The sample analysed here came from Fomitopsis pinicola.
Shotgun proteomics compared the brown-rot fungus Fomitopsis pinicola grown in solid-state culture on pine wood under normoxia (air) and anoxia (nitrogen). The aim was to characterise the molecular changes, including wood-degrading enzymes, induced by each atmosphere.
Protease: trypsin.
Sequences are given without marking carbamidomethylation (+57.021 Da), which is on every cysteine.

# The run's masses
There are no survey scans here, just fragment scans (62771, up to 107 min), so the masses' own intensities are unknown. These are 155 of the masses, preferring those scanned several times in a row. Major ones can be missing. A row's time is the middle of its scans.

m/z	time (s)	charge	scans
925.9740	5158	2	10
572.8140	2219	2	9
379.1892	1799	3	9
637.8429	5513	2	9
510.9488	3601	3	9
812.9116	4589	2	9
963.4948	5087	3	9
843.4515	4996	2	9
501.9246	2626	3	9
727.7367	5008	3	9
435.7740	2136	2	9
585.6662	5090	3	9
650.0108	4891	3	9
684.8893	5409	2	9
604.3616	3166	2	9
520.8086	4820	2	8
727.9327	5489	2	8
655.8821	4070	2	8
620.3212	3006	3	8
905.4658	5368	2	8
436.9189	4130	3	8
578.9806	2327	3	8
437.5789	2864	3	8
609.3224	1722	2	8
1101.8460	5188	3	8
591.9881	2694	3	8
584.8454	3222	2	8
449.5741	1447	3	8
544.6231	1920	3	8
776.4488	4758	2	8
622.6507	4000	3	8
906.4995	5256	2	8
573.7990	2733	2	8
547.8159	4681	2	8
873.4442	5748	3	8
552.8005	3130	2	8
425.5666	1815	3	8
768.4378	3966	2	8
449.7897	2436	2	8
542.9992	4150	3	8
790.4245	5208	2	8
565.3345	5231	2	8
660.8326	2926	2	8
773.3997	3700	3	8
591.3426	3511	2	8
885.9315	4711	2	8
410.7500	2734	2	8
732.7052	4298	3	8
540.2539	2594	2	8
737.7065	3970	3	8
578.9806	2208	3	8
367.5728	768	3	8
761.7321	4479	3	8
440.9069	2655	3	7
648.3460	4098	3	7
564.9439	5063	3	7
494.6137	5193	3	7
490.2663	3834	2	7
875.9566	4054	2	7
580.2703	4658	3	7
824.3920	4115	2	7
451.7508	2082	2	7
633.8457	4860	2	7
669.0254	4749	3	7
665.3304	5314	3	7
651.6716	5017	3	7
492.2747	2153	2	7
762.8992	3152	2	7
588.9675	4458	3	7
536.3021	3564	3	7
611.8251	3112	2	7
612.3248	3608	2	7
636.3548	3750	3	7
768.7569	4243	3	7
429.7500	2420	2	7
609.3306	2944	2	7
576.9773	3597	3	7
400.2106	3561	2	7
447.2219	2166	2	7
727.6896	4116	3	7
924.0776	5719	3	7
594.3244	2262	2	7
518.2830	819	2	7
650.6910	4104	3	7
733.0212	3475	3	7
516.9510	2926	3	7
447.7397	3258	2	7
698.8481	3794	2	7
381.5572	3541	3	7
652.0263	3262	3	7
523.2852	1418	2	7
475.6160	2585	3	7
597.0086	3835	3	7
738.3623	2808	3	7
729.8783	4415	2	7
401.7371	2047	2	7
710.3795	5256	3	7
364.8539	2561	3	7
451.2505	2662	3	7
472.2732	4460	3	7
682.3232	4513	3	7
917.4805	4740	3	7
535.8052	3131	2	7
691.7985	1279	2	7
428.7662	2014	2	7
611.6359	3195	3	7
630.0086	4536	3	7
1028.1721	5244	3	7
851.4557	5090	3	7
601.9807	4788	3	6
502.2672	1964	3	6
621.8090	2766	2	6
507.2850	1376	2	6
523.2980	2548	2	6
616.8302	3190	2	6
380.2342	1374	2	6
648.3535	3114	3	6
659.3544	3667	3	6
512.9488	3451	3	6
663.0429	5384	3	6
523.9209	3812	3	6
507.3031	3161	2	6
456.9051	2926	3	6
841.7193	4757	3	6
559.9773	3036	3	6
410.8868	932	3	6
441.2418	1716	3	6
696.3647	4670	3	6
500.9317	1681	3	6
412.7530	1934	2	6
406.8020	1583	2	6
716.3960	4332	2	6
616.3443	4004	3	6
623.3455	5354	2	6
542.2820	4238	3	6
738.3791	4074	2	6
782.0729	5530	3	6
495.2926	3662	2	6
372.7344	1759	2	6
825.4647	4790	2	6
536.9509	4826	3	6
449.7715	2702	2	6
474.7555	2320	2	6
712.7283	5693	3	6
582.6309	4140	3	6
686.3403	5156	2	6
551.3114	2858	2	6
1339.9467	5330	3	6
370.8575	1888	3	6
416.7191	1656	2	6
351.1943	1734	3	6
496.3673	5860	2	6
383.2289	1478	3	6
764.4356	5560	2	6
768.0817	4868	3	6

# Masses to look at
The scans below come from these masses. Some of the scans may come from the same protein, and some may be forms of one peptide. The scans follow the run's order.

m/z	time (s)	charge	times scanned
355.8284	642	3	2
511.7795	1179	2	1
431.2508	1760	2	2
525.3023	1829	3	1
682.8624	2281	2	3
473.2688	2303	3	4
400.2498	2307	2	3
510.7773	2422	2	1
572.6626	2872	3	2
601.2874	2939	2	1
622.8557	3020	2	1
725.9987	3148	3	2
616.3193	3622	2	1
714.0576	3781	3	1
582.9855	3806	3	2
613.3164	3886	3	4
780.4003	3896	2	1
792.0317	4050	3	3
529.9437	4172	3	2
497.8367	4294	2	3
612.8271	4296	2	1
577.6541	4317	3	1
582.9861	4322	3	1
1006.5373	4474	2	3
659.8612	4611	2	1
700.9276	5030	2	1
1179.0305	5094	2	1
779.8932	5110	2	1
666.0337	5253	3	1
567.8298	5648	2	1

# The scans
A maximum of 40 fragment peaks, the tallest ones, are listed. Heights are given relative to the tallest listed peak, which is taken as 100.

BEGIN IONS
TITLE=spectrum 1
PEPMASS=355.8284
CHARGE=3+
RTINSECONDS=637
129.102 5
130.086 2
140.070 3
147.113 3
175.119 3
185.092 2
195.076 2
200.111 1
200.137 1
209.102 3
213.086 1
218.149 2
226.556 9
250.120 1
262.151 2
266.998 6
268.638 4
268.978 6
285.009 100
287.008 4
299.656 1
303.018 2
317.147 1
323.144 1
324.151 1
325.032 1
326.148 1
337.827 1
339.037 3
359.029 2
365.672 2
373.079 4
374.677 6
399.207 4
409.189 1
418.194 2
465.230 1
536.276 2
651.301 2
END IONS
Shortlist:
#1 ETSPDHHSR, high, 99%
Annotated peaks:
175.119  y1
200.111  y3^2
213.086  b2-H2O
250.120  y6^3
262.151  y2
268.638  y4^2
317.147  y5-H2O^2
326.148  y5^2
365.672  y6-H2O^2
374.677  y6^2
399.207  y3
409.189  y7-H2O^2
418.194  y7^2
536.276  y4
651.301  y5

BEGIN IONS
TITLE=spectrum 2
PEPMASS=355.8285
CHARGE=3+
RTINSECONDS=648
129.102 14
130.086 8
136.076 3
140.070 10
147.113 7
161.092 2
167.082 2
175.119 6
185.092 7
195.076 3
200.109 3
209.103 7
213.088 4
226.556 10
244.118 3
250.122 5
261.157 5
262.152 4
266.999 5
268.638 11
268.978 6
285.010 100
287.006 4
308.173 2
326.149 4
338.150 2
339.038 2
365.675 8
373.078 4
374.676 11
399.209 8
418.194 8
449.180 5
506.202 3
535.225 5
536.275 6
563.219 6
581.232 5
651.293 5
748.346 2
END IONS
Same precursor as scan 1 and at about the same time. Shared peaks include scan 1's y3^2, y4, y4^2, y5, y5^2, y6^2, y6^3 and y7^2.
Shortlist:
#1 ETSPDHHSR, high, 99%
Annotated peaks:
175.119  y1
200.109  y3^2
213.088  b2-H2O
250.122  y6^3
262.152  y2
268.638  y4^2
326.149  y5^2
365.675  y6-H2O^2
374.676  y6^2
399.209  y3
418.194  y7^2
536.275  y4
651.293  y5
748.346  y6

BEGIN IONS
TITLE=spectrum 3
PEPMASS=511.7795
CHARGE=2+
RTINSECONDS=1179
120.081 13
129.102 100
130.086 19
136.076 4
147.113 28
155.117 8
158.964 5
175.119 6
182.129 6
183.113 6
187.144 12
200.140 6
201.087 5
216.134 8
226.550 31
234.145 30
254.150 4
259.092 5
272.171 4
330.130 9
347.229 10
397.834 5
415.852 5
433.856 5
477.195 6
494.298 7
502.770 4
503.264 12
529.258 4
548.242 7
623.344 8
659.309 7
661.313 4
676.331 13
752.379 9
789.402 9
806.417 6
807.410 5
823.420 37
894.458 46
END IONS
Shortlist:
#1 KAAEEFLSK, high, 99%
Annotated peaks:
120.081  imm(F)
129.102  y1-H2O
130.086  y1-NH3
147.113  y1
182.129  b2-H2O
183.113  b2-NH3
200.140  b2
201.087  internal-AE
216.134  y2-H2O
234.145  y2
254.150  b3-NH3
259.092  internal-EE
330.130  internal-AEE
347.229  y3
477.195  internal-AEEF
494.298  y4
502.770  p-H2O^2
503.264  p-NH3^2
529.258  b5
623.344  y5
659.309  b6-NH3
676.331  b6
752.379  y6
823.420  y7
894.458  y8

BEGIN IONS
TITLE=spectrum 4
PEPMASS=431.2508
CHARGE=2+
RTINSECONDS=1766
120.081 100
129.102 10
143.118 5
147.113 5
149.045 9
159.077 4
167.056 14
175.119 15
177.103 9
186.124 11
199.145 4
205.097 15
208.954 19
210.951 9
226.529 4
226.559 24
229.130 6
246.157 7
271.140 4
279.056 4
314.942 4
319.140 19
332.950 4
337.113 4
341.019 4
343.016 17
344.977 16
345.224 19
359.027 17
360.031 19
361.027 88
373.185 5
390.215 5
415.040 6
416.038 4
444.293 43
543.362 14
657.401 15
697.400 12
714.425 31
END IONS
Shortlist:
#1 FGNVVVAR, high, 99%
Annotated peaks:
120.081  imm(F)
175.119  y1
177.103  a2
199.145  internal-VV
205.097  b2
229.130  y2-NH3
246.157  y2
271.140  internal-GNV
319.140  b3
345.224  y3
444.293  y4
543.362  y5
657.401  y6
697.400  y7-NH3
714.425  y7

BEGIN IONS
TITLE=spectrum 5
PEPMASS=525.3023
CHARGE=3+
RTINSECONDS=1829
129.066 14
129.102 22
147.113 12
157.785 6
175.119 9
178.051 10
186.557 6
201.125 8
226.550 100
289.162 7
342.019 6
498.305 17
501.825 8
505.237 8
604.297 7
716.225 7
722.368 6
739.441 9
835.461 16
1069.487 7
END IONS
Shortlist:
#1 RILDIQPANIHQR, fairly high, 90%
Annotated peaks:
175.119  y1
498.305  b4
739.441  b6
835.461  y7

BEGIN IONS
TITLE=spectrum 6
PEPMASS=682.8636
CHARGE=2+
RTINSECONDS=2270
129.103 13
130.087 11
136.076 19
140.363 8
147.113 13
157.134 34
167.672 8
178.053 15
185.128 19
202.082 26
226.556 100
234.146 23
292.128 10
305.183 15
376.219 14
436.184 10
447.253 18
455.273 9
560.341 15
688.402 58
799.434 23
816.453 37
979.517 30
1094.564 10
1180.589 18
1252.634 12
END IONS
Shortlist:
#1 IASNYQGALAAASK, high, 99%
Annotated peaks:
129.103  y1-H2O
130.087  y1-NH3
136.076  imm(Y)
147.113  y1
157.134  a2
185.128  b2
202.082  internal-SN
234.146  y2
292.128  internal-YQ
305.183  y3
376.219  y4
436.184  internal-ASNY
447.253  y5
560.341  y6
688.402  y8
799.434  y9-NH3
816.453  y9
979.517  y10
1180.589  y12

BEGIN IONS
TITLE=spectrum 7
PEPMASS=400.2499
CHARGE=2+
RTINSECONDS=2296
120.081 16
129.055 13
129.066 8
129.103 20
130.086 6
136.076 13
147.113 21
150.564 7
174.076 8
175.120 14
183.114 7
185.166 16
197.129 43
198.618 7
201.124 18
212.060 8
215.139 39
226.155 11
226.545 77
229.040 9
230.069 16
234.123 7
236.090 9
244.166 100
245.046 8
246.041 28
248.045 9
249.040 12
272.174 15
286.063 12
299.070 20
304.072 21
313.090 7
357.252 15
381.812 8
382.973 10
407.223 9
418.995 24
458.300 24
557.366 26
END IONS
Shortlist:
#1 EIVTLPK, fairly high, 90%
Annotated peaks:
129.103  y1-H2O
130.086  y1-NH3
147.113  y1
215.139  a2
226.155  y2-H2O
244.166  y2
357.252  y3
458.300  y4
557.366  y5

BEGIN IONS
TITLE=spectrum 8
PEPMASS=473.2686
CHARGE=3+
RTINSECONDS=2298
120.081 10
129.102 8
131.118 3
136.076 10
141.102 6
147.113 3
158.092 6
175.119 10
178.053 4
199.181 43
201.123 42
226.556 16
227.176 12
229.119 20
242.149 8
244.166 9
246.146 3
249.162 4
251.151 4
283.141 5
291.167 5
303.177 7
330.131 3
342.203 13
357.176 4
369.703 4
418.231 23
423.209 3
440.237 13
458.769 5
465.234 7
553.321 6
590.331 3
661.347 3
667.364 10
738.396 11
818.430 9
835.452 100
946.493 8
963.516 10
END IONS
Compared with scan 5, this peptide measures about 156.10 Da lighter. Recurring here: scan 5's y1 and y7. Shifted by that mass: scan 5's b4 to 342.203 (b3 here).
Shortlist:
#1 ILDIQPANIHQR, high, 99%
Annotated peaks:
158.092  y1-NH3
175.119  y1
199.181  a2
201.123  internal-LD-CO
227.176  b2
229.119  internal-LD
242.149  internal-IQ
251.151  internal-IH
283.141  internal-PAN
303.177  y2
342.203  b3
357.176  internal-DIQ
369.703  y6^2
418.231  y7^2
423.209  y3-NH3
440.237  y3
553.321  y4
667.364  y5
738.396  y6
818.430  y7-NH3
835.452  y7
946.493  y8-NH3
963.516  y8

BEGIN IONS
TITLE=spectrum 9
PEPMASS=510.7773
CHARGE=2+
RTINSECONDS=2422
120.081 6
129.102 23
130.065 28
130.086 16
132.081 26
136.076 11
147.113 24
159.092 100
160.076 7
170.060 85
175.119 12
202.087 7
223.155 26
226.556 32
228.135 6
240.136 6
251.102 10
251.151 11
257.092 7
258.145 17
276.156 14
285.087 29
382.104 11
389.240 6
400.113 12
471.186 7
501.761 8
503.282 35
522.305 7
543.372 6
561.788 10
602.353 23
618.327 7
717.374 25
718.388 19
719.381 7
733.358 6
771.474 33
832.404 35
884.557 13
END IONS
Shortlist: no peptide assigned
Seems to contain ions of: WDDVGGLEK (2+, m/z 509.75): y1 147.113, y2 276.156, y3 389.240, y5 503.282, y6 602.353, y7 717.374, y8 832.404

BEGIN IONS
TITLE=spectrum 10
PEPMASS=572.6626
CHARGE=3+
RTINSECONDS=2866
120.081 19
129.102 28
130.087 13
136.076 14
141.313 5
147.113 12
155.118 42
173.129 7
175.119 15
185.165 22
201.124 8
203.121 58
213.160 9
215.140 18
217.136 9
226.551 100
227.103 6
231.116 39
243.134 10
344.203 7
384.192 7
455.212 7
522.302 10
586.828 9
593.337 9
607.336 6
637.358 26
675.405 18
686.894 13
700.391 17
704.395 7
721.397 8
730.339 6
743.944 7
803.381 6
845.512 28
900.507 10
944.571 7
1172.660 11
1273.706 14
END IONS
Shortlist:
#1 VMIVTGGNVGIGKETIK, high, 99%
Annotated peaks:
129.102  y1-H2O
130.087  y1-NH3
147.113  y1
203.121  a2
231.116  b2
344.203  b3
586.828  y12^2
637.358  y13^2
675.405  y6
686.894  y14^2
845.512  y8
944.571  y9
1172.660  y12
1273.706  y13

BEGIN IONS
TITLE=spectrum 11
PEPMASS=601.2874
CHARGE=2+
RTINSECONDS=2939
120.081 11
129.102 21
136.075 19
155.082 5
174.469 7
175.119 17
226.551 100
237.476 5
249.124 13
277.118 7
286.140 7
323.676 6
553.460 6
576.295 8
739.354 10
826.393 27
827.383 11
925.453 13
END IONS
Shortlist:
#1 EFVSYCLQR, high, 99%
Annotated peaks:
120.081  imm(F)
136.075  imm(Y)
175.119  y1
249.124  a2
277.118  b2
576.295  y4
739.354  y5
826.393  y6
925.453  y7

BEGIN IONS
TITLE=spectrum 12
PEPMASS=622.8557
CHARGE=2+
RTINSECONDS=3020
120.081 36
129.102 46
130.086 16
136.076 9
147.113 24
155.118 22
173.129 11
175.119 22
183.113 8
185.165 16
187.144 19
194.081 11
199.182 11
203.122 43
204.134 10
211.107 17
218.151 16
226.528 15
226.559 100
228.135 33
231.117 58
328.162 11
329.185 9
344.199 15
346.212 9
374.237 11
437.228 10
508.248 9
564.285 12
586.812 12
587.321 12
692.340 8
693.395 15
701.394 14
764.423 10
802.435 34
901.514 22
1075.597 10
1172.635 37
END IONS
Against scan 10, the neutral mass is about 471.27 Da lighter. Shared peaks include scan 10's b2, b3 and y1. Moved by the same mass: that scan's y6 to 204.134 (y2 here), y8 to 374.237 (y4 here), y12 to 701.394 (y8 here), y13 to 802.435 (y9 here).
Shortlist:
#1 VMIVTGGNVGIGK, high, 99%
Annotated peaks:
129.102  y1-H2O
130.086  y1-NH3
147.113  y1
203.122  a2
204.134  y2
228.135  internal-GIG
231.117  b2
328.162  internal-GGNV
344.199  b3
374.237  y4
701.394  y8
802.435  y9
901.514  y10

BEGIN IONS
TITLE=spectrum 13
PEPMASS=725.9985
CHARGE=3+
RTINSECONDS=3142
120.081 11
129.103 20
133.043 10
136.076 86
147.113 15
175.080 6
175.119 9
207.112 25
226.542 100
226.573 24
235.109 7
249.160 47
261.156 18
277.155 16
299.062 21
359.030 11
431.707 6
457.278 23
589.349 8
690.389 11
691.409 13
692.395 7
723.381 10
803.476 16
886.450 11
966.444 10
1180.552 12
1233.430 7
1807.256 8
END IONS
Shortlist:
#1 IYSFNEGNAMYYHEPVNK, fairly high, 90%
Annotated peaks:
120.081  imm(F)
129.103  y1-H2O
136.076  imm(Y)
147.113  y1
207.112  internal-SF-CO
235.109  internal-SF
249.160  a2
261.156  y2
277.155  b2
457.278  y4
723.381  y6
886.450  y7
1180.552  y9

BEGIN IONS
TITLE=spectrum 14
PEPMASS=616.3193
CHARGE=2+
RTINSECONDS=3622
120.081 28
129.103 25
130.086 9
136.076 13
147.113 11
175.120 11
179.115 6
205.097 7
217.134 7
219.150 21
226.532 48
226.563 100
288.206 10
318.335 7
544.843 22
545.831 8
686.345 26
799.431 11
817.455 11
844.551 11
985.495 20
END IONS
Shortlist:
#1 VFGEIGPEDIR, fairly high, 95%
Annotated peaks:
120.081  imm(F)
175.120  y1
219.150  a2
288.206  y2
686.345  y6
799.431  y7
985.495  y9

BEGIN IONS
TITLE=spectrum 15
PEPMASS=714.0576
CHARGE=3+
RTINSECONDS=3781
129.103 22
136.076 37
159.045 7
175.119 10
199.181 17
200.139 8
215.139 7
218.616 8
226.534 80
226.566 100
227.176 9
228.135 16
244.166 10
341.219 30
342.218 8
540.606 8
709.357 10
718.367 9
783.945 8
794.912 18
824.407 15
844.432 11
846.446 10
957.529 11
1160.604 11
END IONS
Shortlist:
#1 LINLVGLAGETNVQGEEQKK, fairly high, 90%
Annotated peaks:
129.103  y1-H2O
199.181  a2
227.176  b2
341.219  b3
709.357  y13^2
718.367  y6
846.446  y7
1160.604  y10

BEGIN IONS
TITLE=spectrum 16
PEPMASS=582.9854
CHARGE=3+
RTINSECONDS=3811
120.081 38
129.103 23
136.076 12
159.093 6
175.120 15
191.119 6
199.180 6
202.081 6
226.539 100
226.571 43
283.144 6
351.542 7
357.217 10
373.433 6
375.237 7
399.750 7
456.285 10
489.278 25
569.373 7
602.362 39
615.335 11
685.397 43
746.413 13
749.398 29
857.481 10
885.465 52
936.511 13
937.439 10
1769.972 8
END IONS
Shortlist:
#1 KLDVLSNDIM[Oxidation]INSLR, high, 99%
Annotated peaks:
175.120  y1
357.217  b3
375.237  y3
456.285  b4
489.278  y4
569.373  b5
602.362  y5
749.398  y6
857.481  a8
885.465  b8

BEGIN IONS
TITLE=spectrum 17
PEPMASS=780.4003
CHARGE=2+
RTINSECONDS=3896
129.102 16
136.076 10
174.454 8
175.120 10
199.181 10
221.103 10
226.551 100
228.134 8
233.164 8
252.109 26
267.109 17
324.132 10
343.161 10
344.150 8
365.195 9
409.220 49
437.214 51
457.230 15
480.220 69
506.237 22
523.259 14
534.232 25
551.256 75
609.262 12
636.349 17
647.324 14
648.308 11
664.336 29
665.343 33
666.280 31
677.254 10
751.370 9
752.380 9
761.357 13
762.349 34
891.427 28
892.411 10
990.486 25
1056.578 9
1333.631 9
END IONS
Shortlist:
#1 LLDDIVGNSDTIER, fairly high, 90%
Annotated peaks:
175.120  y1
199.181  a2
437.214  y8-H2O^2
457.230  b4
891.427  y8
990.486  y9
1333.631  y12

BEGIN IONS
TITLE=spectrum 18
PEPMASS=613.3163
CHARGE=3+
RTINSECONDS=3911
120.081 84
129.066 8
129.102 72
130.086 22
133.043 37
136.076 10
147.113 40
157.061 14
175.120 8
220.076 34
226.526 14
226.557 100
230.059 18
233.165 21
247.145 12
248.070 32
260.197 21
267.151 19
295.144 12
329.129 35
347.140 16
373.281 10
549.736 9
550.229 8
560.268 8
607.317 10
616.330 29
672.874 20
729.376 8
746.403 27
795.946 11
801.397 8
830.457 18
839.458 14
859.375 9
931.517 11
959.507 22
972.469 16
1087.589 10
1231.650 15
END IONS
Shortlist: unknown

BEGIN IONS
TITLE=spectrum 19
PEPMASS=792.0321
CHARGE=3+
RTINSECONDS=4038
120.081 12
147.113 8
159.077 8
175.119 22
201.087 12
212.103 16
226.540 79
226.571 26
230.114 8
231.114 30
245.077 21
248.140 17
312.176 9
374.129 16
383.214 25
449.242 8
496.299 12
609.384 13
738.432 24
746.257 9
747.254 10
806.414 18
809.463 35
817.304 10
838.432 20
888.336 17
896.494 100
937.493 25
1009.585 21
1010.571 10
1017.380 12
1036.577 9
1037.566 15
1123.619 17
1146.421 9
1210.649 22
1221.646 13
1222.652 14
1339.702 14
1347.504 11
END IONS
Shortlist:
#1 QFDEEDAAEESNISAELIAHR, high, 99%
Annotated peaks:
120.081  imm(F)
159.077  internal-SA
175.119  y1
201.087  internal-AE
245.077  internal-DE
248.140  a2
312.176  y2
374.129  b3-NH3
383.214  y3
496.299  y4
609.384  y5
738.432  y6
746.257  b6-H2O
747.254  b6-NH3
809.463  y7
817.304  b7-H2O
888.336  b8-H2O
896.494  y8
1009.585  y9
1017.380  b9-H2O
1123.619  y10
1146.421  b10-H2O
1210.649  y11
1339.702  y12
1347.504  b12-H2O

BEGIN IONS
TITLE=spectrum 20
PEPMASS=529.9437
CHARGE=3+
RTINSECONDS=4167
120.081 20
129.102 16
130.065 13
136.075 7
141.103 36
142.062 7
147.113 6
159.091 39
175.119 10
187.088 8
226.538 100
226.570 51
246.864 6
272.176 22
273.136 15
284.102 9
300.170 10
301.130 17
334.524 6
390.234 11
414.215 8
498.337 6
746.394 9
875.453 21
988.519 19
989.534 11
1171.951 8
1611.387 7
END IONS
Shortlist:
#1 LWNWLEEQVKDK, high, 99%
Annotated peaks:
129.102  y1-H2O
147.113  y1
159.091  imm(W)
272.176  a2
300.170  b2
390.234  y3
414.215  b3
746.394  y6
875.453  y7
988.519  y8

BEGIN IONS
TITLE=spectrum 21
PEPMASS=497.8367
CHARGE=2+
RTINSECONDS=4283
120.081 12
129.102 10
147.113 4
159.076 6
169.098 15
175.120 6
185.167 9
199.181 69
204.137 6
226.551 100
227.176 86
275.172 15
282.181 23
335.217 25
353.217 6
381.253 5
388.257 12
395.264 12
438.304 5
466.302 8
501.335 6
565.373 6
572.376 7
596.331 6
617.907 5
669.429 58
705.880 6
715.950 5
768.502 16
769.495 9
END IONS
Shortlist:
#1 LLVPALIAGK, high, 99%
Annotated peaks:
129.102  y1-H2O
147.113  y1
169.098  internal-PA
199.181  a2
204.137  y2
227.176  b2
275.172  y3
282.181  internal-PAL
335.217  y7^2
381.253  internal-LVPA
388.257  y4
395.264  internal-PALI
466.302  internal-PALIA
501.335  y5
572.376  y6
669.429  y7
768.502  y8

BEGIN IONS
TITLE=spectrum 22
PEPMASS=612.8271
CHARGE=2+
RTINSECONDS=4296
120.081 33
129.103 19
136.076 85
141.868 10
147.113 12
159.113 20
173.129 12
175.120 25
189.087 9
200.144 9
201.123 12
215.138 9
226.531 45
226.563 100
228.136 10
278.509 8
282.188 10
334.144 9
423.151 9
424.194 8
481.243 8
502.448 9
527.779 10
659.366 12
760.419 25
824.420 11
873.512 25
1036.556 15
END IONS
Shortlist:
#1 TSYLTELIER, high, 99%
Annotated peaks:
136.076  imm(Y)
175.120  y1
189.087  b2
334.144  b3-H2O
659.366  y5
760.419  y6
873.512  y7
1036.556  y8

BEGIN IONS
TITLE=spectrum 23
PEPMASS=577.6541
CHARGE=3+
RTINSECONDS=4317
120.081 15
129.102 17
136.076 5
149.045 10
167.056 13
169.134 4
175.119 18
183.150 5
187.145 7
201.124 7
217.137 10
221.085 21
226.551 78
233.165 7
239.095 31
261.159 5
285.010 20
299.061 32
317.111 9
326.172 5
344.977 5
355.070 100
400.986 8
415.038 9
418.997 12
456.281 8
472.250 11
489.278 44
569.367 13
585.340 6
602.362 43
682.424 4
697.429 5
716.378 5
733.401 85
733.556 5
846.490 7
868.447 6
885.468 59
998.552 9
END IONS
Against scan 16, the neutral mass is about 15.99 Da lighter. Shared peaks include that scan's b4, b5, b8, y1, y4 and y5. Shifted by that mass: scan 16's y6 to 733.401.
Shortlist:
#1 KLDVLSNDIMINSLR, high, 99%
Annotated peaks:
175.119  y1
201.124  internal-LS
317.111  internal-SND
456.281  b4
472.250  y4-NH3
489.278  y4
569.367  b5
585.340  y5-NH3
602.362  y5
716.378  y6-NH3
733.401  y6
846.490  y7
868.447  b8-NH3
885.468  b8
998.552  b9

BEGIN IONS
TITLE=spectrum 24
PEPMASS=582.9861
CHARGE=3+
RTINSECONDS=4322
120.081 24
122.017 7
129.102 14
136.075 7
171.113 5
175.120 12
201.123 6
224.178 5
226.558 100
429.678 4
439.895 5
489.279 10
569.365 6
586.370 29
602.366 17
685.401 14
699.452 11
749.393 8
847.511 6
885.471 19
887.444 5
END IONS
The same precursor as scan 16, but 9 min later. Shared peaks include scan 16's b5, b8, y1, y4, y5 and y6.
Shortlist:
#1 KLDVLSNDIM[Oxidation]INSLR, fairly high, 90%
Annotated peaks:
175.120  y1
224.178  b2-H2O
489.279  y4
569.365  b5
602.366  y5
685.401  y6-CH4SO
749.393  y6
885.471  b8

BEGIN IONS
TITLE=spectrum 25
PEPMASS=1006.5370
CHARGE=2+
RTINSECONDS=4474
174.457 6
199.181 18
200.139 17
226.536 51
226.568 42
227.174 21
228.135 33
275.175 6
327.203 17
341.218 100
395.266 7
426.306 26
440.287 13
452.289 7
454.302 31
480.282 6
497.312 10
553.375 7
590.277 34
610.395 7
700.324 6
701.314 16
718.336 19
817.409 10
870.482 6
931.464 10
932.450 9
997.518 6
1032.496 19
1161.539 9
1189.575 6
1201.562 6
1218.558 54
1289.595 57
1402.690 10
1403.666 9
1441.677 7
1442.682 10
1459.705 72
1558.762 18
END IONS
Against scan 15, this peptide measures about 128.09 Da lighter. Recurring here: scan 15's b2 and b3. Shifted by that mass: that scan's y6 to 590.277 (y5 here), y10 to 1032.496 (y9 here).
Shortlist:
#1 LINLVGLAGETNVQGEEQK, high, 99%
Annotated peaks:
199.181  a2
200.139  internal-IN-CO
227.174  b2
228.135  internal-IN
275.175  y2
327.203  internal-NLV
341.218  b3
426.306  a4
440.287  internal-INLV
454.302  b4
553.375  b5
590.277  y5
610.395  b6
700.324  y6-H2O
701.314  y6-NH3
718.336  y6
817.409  y7
931.464  y8
997.518  p-H2O^2
1032.496  y9
1161.539  y10
1218.558  y11
1289.595  y12
1402.690  y13
1441.677  y14-H2O
1442.682  y14-NH3
1459.705  y14
1558.762  y15

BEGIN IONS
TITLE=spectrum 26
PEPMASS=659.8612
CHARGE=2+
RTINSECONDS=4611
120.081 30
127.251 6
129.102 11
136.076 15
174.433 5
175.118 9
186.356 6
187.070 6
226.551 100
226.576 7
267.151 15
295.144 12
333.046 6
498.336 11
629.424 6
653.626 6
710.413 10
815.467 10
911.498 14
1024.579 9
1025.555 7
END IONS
Shortlist:
#1 FFISNPDLPIR, high, 99%
Annotated peaks:
120.081  imm(F)
175.118  y1
267.151  a2
295.144  b2
498.336  y4
710.413  y6
911.498  y8
1024.579  y9

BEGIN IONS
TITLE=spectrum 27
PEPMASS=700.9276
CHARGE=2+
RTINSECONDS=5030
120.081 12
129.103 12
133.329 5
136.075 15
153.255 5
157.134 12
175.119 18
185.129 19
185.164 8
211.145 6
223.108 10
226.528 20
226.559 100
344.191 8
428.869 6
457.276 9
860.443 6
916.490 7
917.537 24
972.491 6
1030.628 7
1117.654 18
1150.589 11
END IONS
Shortlist:
#1 AIVSLSLTNTLLR, fairly high, 90%
Annotated peaks:
157.134  a2
175.119  y1
185.129  b2
917.537  y8
1030.628  y9
1117.654  y10

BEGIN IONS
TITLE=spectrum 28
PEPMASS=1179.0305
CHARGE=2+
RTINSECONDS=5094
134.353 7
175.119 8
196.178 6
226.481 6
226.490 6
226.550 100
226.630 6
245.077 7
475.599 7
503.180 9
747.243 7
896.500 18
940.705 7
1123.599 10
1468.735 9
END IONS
Shortlist:
#1 [Gln->pyro-Glu]-QFDEEDAAEESNISAELIAHR, fairly high, 90%
Annotated peaks:
175.119  y1
503.180  b4
747.243  b6
896.500  y8
1468.735  y13

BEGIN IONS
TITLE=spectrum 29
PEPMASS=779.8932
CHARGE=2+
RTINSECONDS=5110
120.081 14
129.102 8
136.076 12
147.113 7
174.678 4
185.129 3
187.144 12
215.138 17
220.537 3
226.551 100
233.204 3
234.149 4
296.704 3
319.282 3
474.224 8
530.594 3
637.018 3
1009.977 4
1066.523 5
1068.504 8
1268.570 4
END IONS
Shortlist:
#1 TLLYGGIFGYPDDK, fairly high, 90%
Annotated peaks:
120.081  imm(F)
129.102  y1-H2O
136.076  imm(Y)
147.113  y1
187.144  a2
215.138  b2
474.224  y4
1068.504  y10

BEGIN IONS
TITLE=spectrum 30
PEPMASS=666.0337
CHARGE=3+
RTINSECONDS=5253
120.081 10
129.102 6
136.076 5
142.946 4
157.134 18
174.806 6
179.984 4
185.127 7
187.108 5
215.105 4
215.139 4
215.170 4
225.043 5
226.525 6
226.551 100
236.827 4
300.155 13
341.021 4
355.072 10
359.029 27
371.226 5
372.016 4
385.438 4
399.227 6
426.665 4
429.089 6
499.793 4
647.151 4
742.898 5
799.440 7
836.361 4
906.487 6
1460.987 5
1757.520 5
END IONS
Shortlist:
#1 ALDVIGLNLAHQFEGLSAK, low, 60%
Annotated peaks:
120.081  imm(F)
129.102  y1-H2O
157.134  a2
185.127  b2
300.155  b3
399.227  b4
742.898  y14^2
799.440  y15^2
906.487  y17^2

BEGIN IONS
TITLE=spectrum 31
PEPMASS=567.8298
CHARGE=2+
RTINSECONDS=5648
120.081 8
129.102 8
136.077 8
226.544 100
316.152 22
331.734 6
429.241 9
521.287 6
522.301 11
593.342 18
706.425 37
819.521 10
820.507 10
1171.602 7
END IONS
Shortlist:
#1 SDLLIASLFR, fairly high, 90%
Annotated peaks:
120.081  imm(F)
316.152  b3
429.241  b4
522.301  y4
593.342  y5
706.425  y6
819.521  y7

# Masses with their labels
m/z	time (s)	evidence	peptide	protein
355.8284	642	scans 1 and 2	ETSPDHHSR	NAD-binding protein (S8FDM6)
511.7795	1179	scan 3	KAAEEFLSK	NAD-binding protein (S8FDM6)
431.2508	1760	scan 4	FGNVVVAR	NAD-binding protein (S8FDM6)
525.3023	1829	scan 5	RILDIQPANIHQR	Fructose-1,6-bisphosphatase (S8E531)
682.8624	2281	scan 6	IASNYQGALAAASK	NADP-dependent oxidoreductase domain-containing protein (S8FVE3)
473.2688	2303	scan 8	ILDIQPANIHQR	Fructose-1,6-bisphosphatase (S8E531)
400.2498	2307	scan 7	EIVTLPK	NADP-dependent oxidoreductase domain-containing protein (S8FVE3)
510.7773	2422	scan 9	not assigned	-
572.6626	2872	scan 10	VMIVTGGNVGIGKETIK	NAD-binding protein (S8FDM6)
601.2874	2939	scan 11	EFVSYCLQR	non-specific serine/threonine protein kinase (S8FQ35)
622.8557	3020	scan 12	VMIVTGGNVGIGK	NAD-binding protein (S8FDM6)
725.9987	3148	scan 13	IYSFNEGNAMYYHEPVNK	Fructose-1,6-bisphosphatase (S8E531)
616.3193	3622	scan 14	VFGEIGPEDIR	F-box domain-containing protein (S8DT08)
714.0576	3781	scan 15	LINLVGLAGETNVQGEEQKK	Fructose-1,6-bisphosphatase (S8E531)
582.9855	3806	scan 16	KLDVLSNDIM[Oxidation]INSLR	Fructose-1,6-bisphosphatase (S8E531)
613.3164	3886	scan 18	not assigned	-
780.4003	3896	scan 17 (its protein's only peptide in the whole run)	LLDDIVGNSDTIER	Replication factor C subunit 4 (S8EA76) (rests on one peptide)
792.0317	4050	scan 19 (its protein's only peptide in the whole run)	QFDEEDAAEESNISAELIAHR	PRT1 (rests on one peptide)
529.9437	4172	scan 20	LWNWLEEQVKDK	NAD-binding protein (S8FDM6)
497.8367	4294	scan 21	LLVPALIAGK	NAD-binding protein (S8FDM6)
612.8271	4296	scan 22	TSYLTELIER	non-specific serine/threonine protein kinase (S8FQ35)
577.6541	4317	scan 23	KLDVLSNDIMINSLR	Fructose-1,6-bisphosphatase (S8E531)
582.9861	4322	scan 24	KLDVLSNDIM[Oxidation]INSLR	Fructose-1,6-bisphosphatase (S8E531)
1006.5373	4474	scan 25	LINLVGLAGETNVQGEEQK	Fructose-1,6-bisphosphatase (S8E531)
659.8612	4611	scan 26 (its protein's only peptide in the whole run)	FFISNPDLPIR	NADH flavin oxidoreductase/NADH oxidase (S8FIF3) (rests on one peptide)
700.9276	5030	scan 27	AIVSLSLTNTLLR	F-box domain-containing protein (S8DT08)
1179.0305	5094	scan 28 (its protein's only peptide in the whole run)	[Gln->pyro-Glu]-QFDEEDAAEESNISAELIAHR	PRT1 (rests on one peptide)
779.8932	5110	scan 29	TLLYGGIFGYPDDK	Fructose-1,6-bisphosphatase (S8E531)
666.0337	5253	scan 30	ALDVIGLNLAHQFEGLSAK (uncertain)	Raptor N-terminal CASPase-like domain-containing protein (A0A165L818), if the peptide is right
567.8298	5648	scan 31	SDLLIASLFR	Raptor N-terminal CASPase-like domain-containing protein (A0A165L818)

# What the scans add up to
- Scans 1, 2, 3, 4, 10, 12, 20 and 21: 7 peptides of NAD-binding protein (FOMPIDRAFT_75701, S8FDM6, Fomitopsis schrenkii). These scans cover residues 30-46, 95-103, 146-164, 203-210 and 300-311 of its 311 residues.
- Scans 5, 8, 13, 15, 16, 23, 24, 25 and 29: 7 peptides of Fructose-1,6-bisphosphatase (FOMPIDRAFT_1024556, S8E531, Fomitopsis schrenkii). These scans cover residues 56-89, 211-228, 258-271 and 304-316 of its 343 residues.
- Scans 6 and 7: 2 peptides of NADP-dependent oxidoreductase domain-containing protein (FOMPIDRAFT_1022984, S8FVE3, Fomitopsis schrenkii). These scans cover residues 247-253 and 260-273 of its 313 residues.
- Scans 11 and 22: 2 peptides of non-specific serine/threonine protein kinase (FOMPIDRAFT_1022379, S8FQ35, Fomitopsis schrenkii). These scans cover residues 238-246 and 269-278 of its 510 residues.
- Scans 14 and 27: 2 peptides of F-box domain-containing protein (FOMPIDRAFT_151623, S8DT08, Fomitopsis schrenkii). These scans cover residues 36-59 of its 318 residues.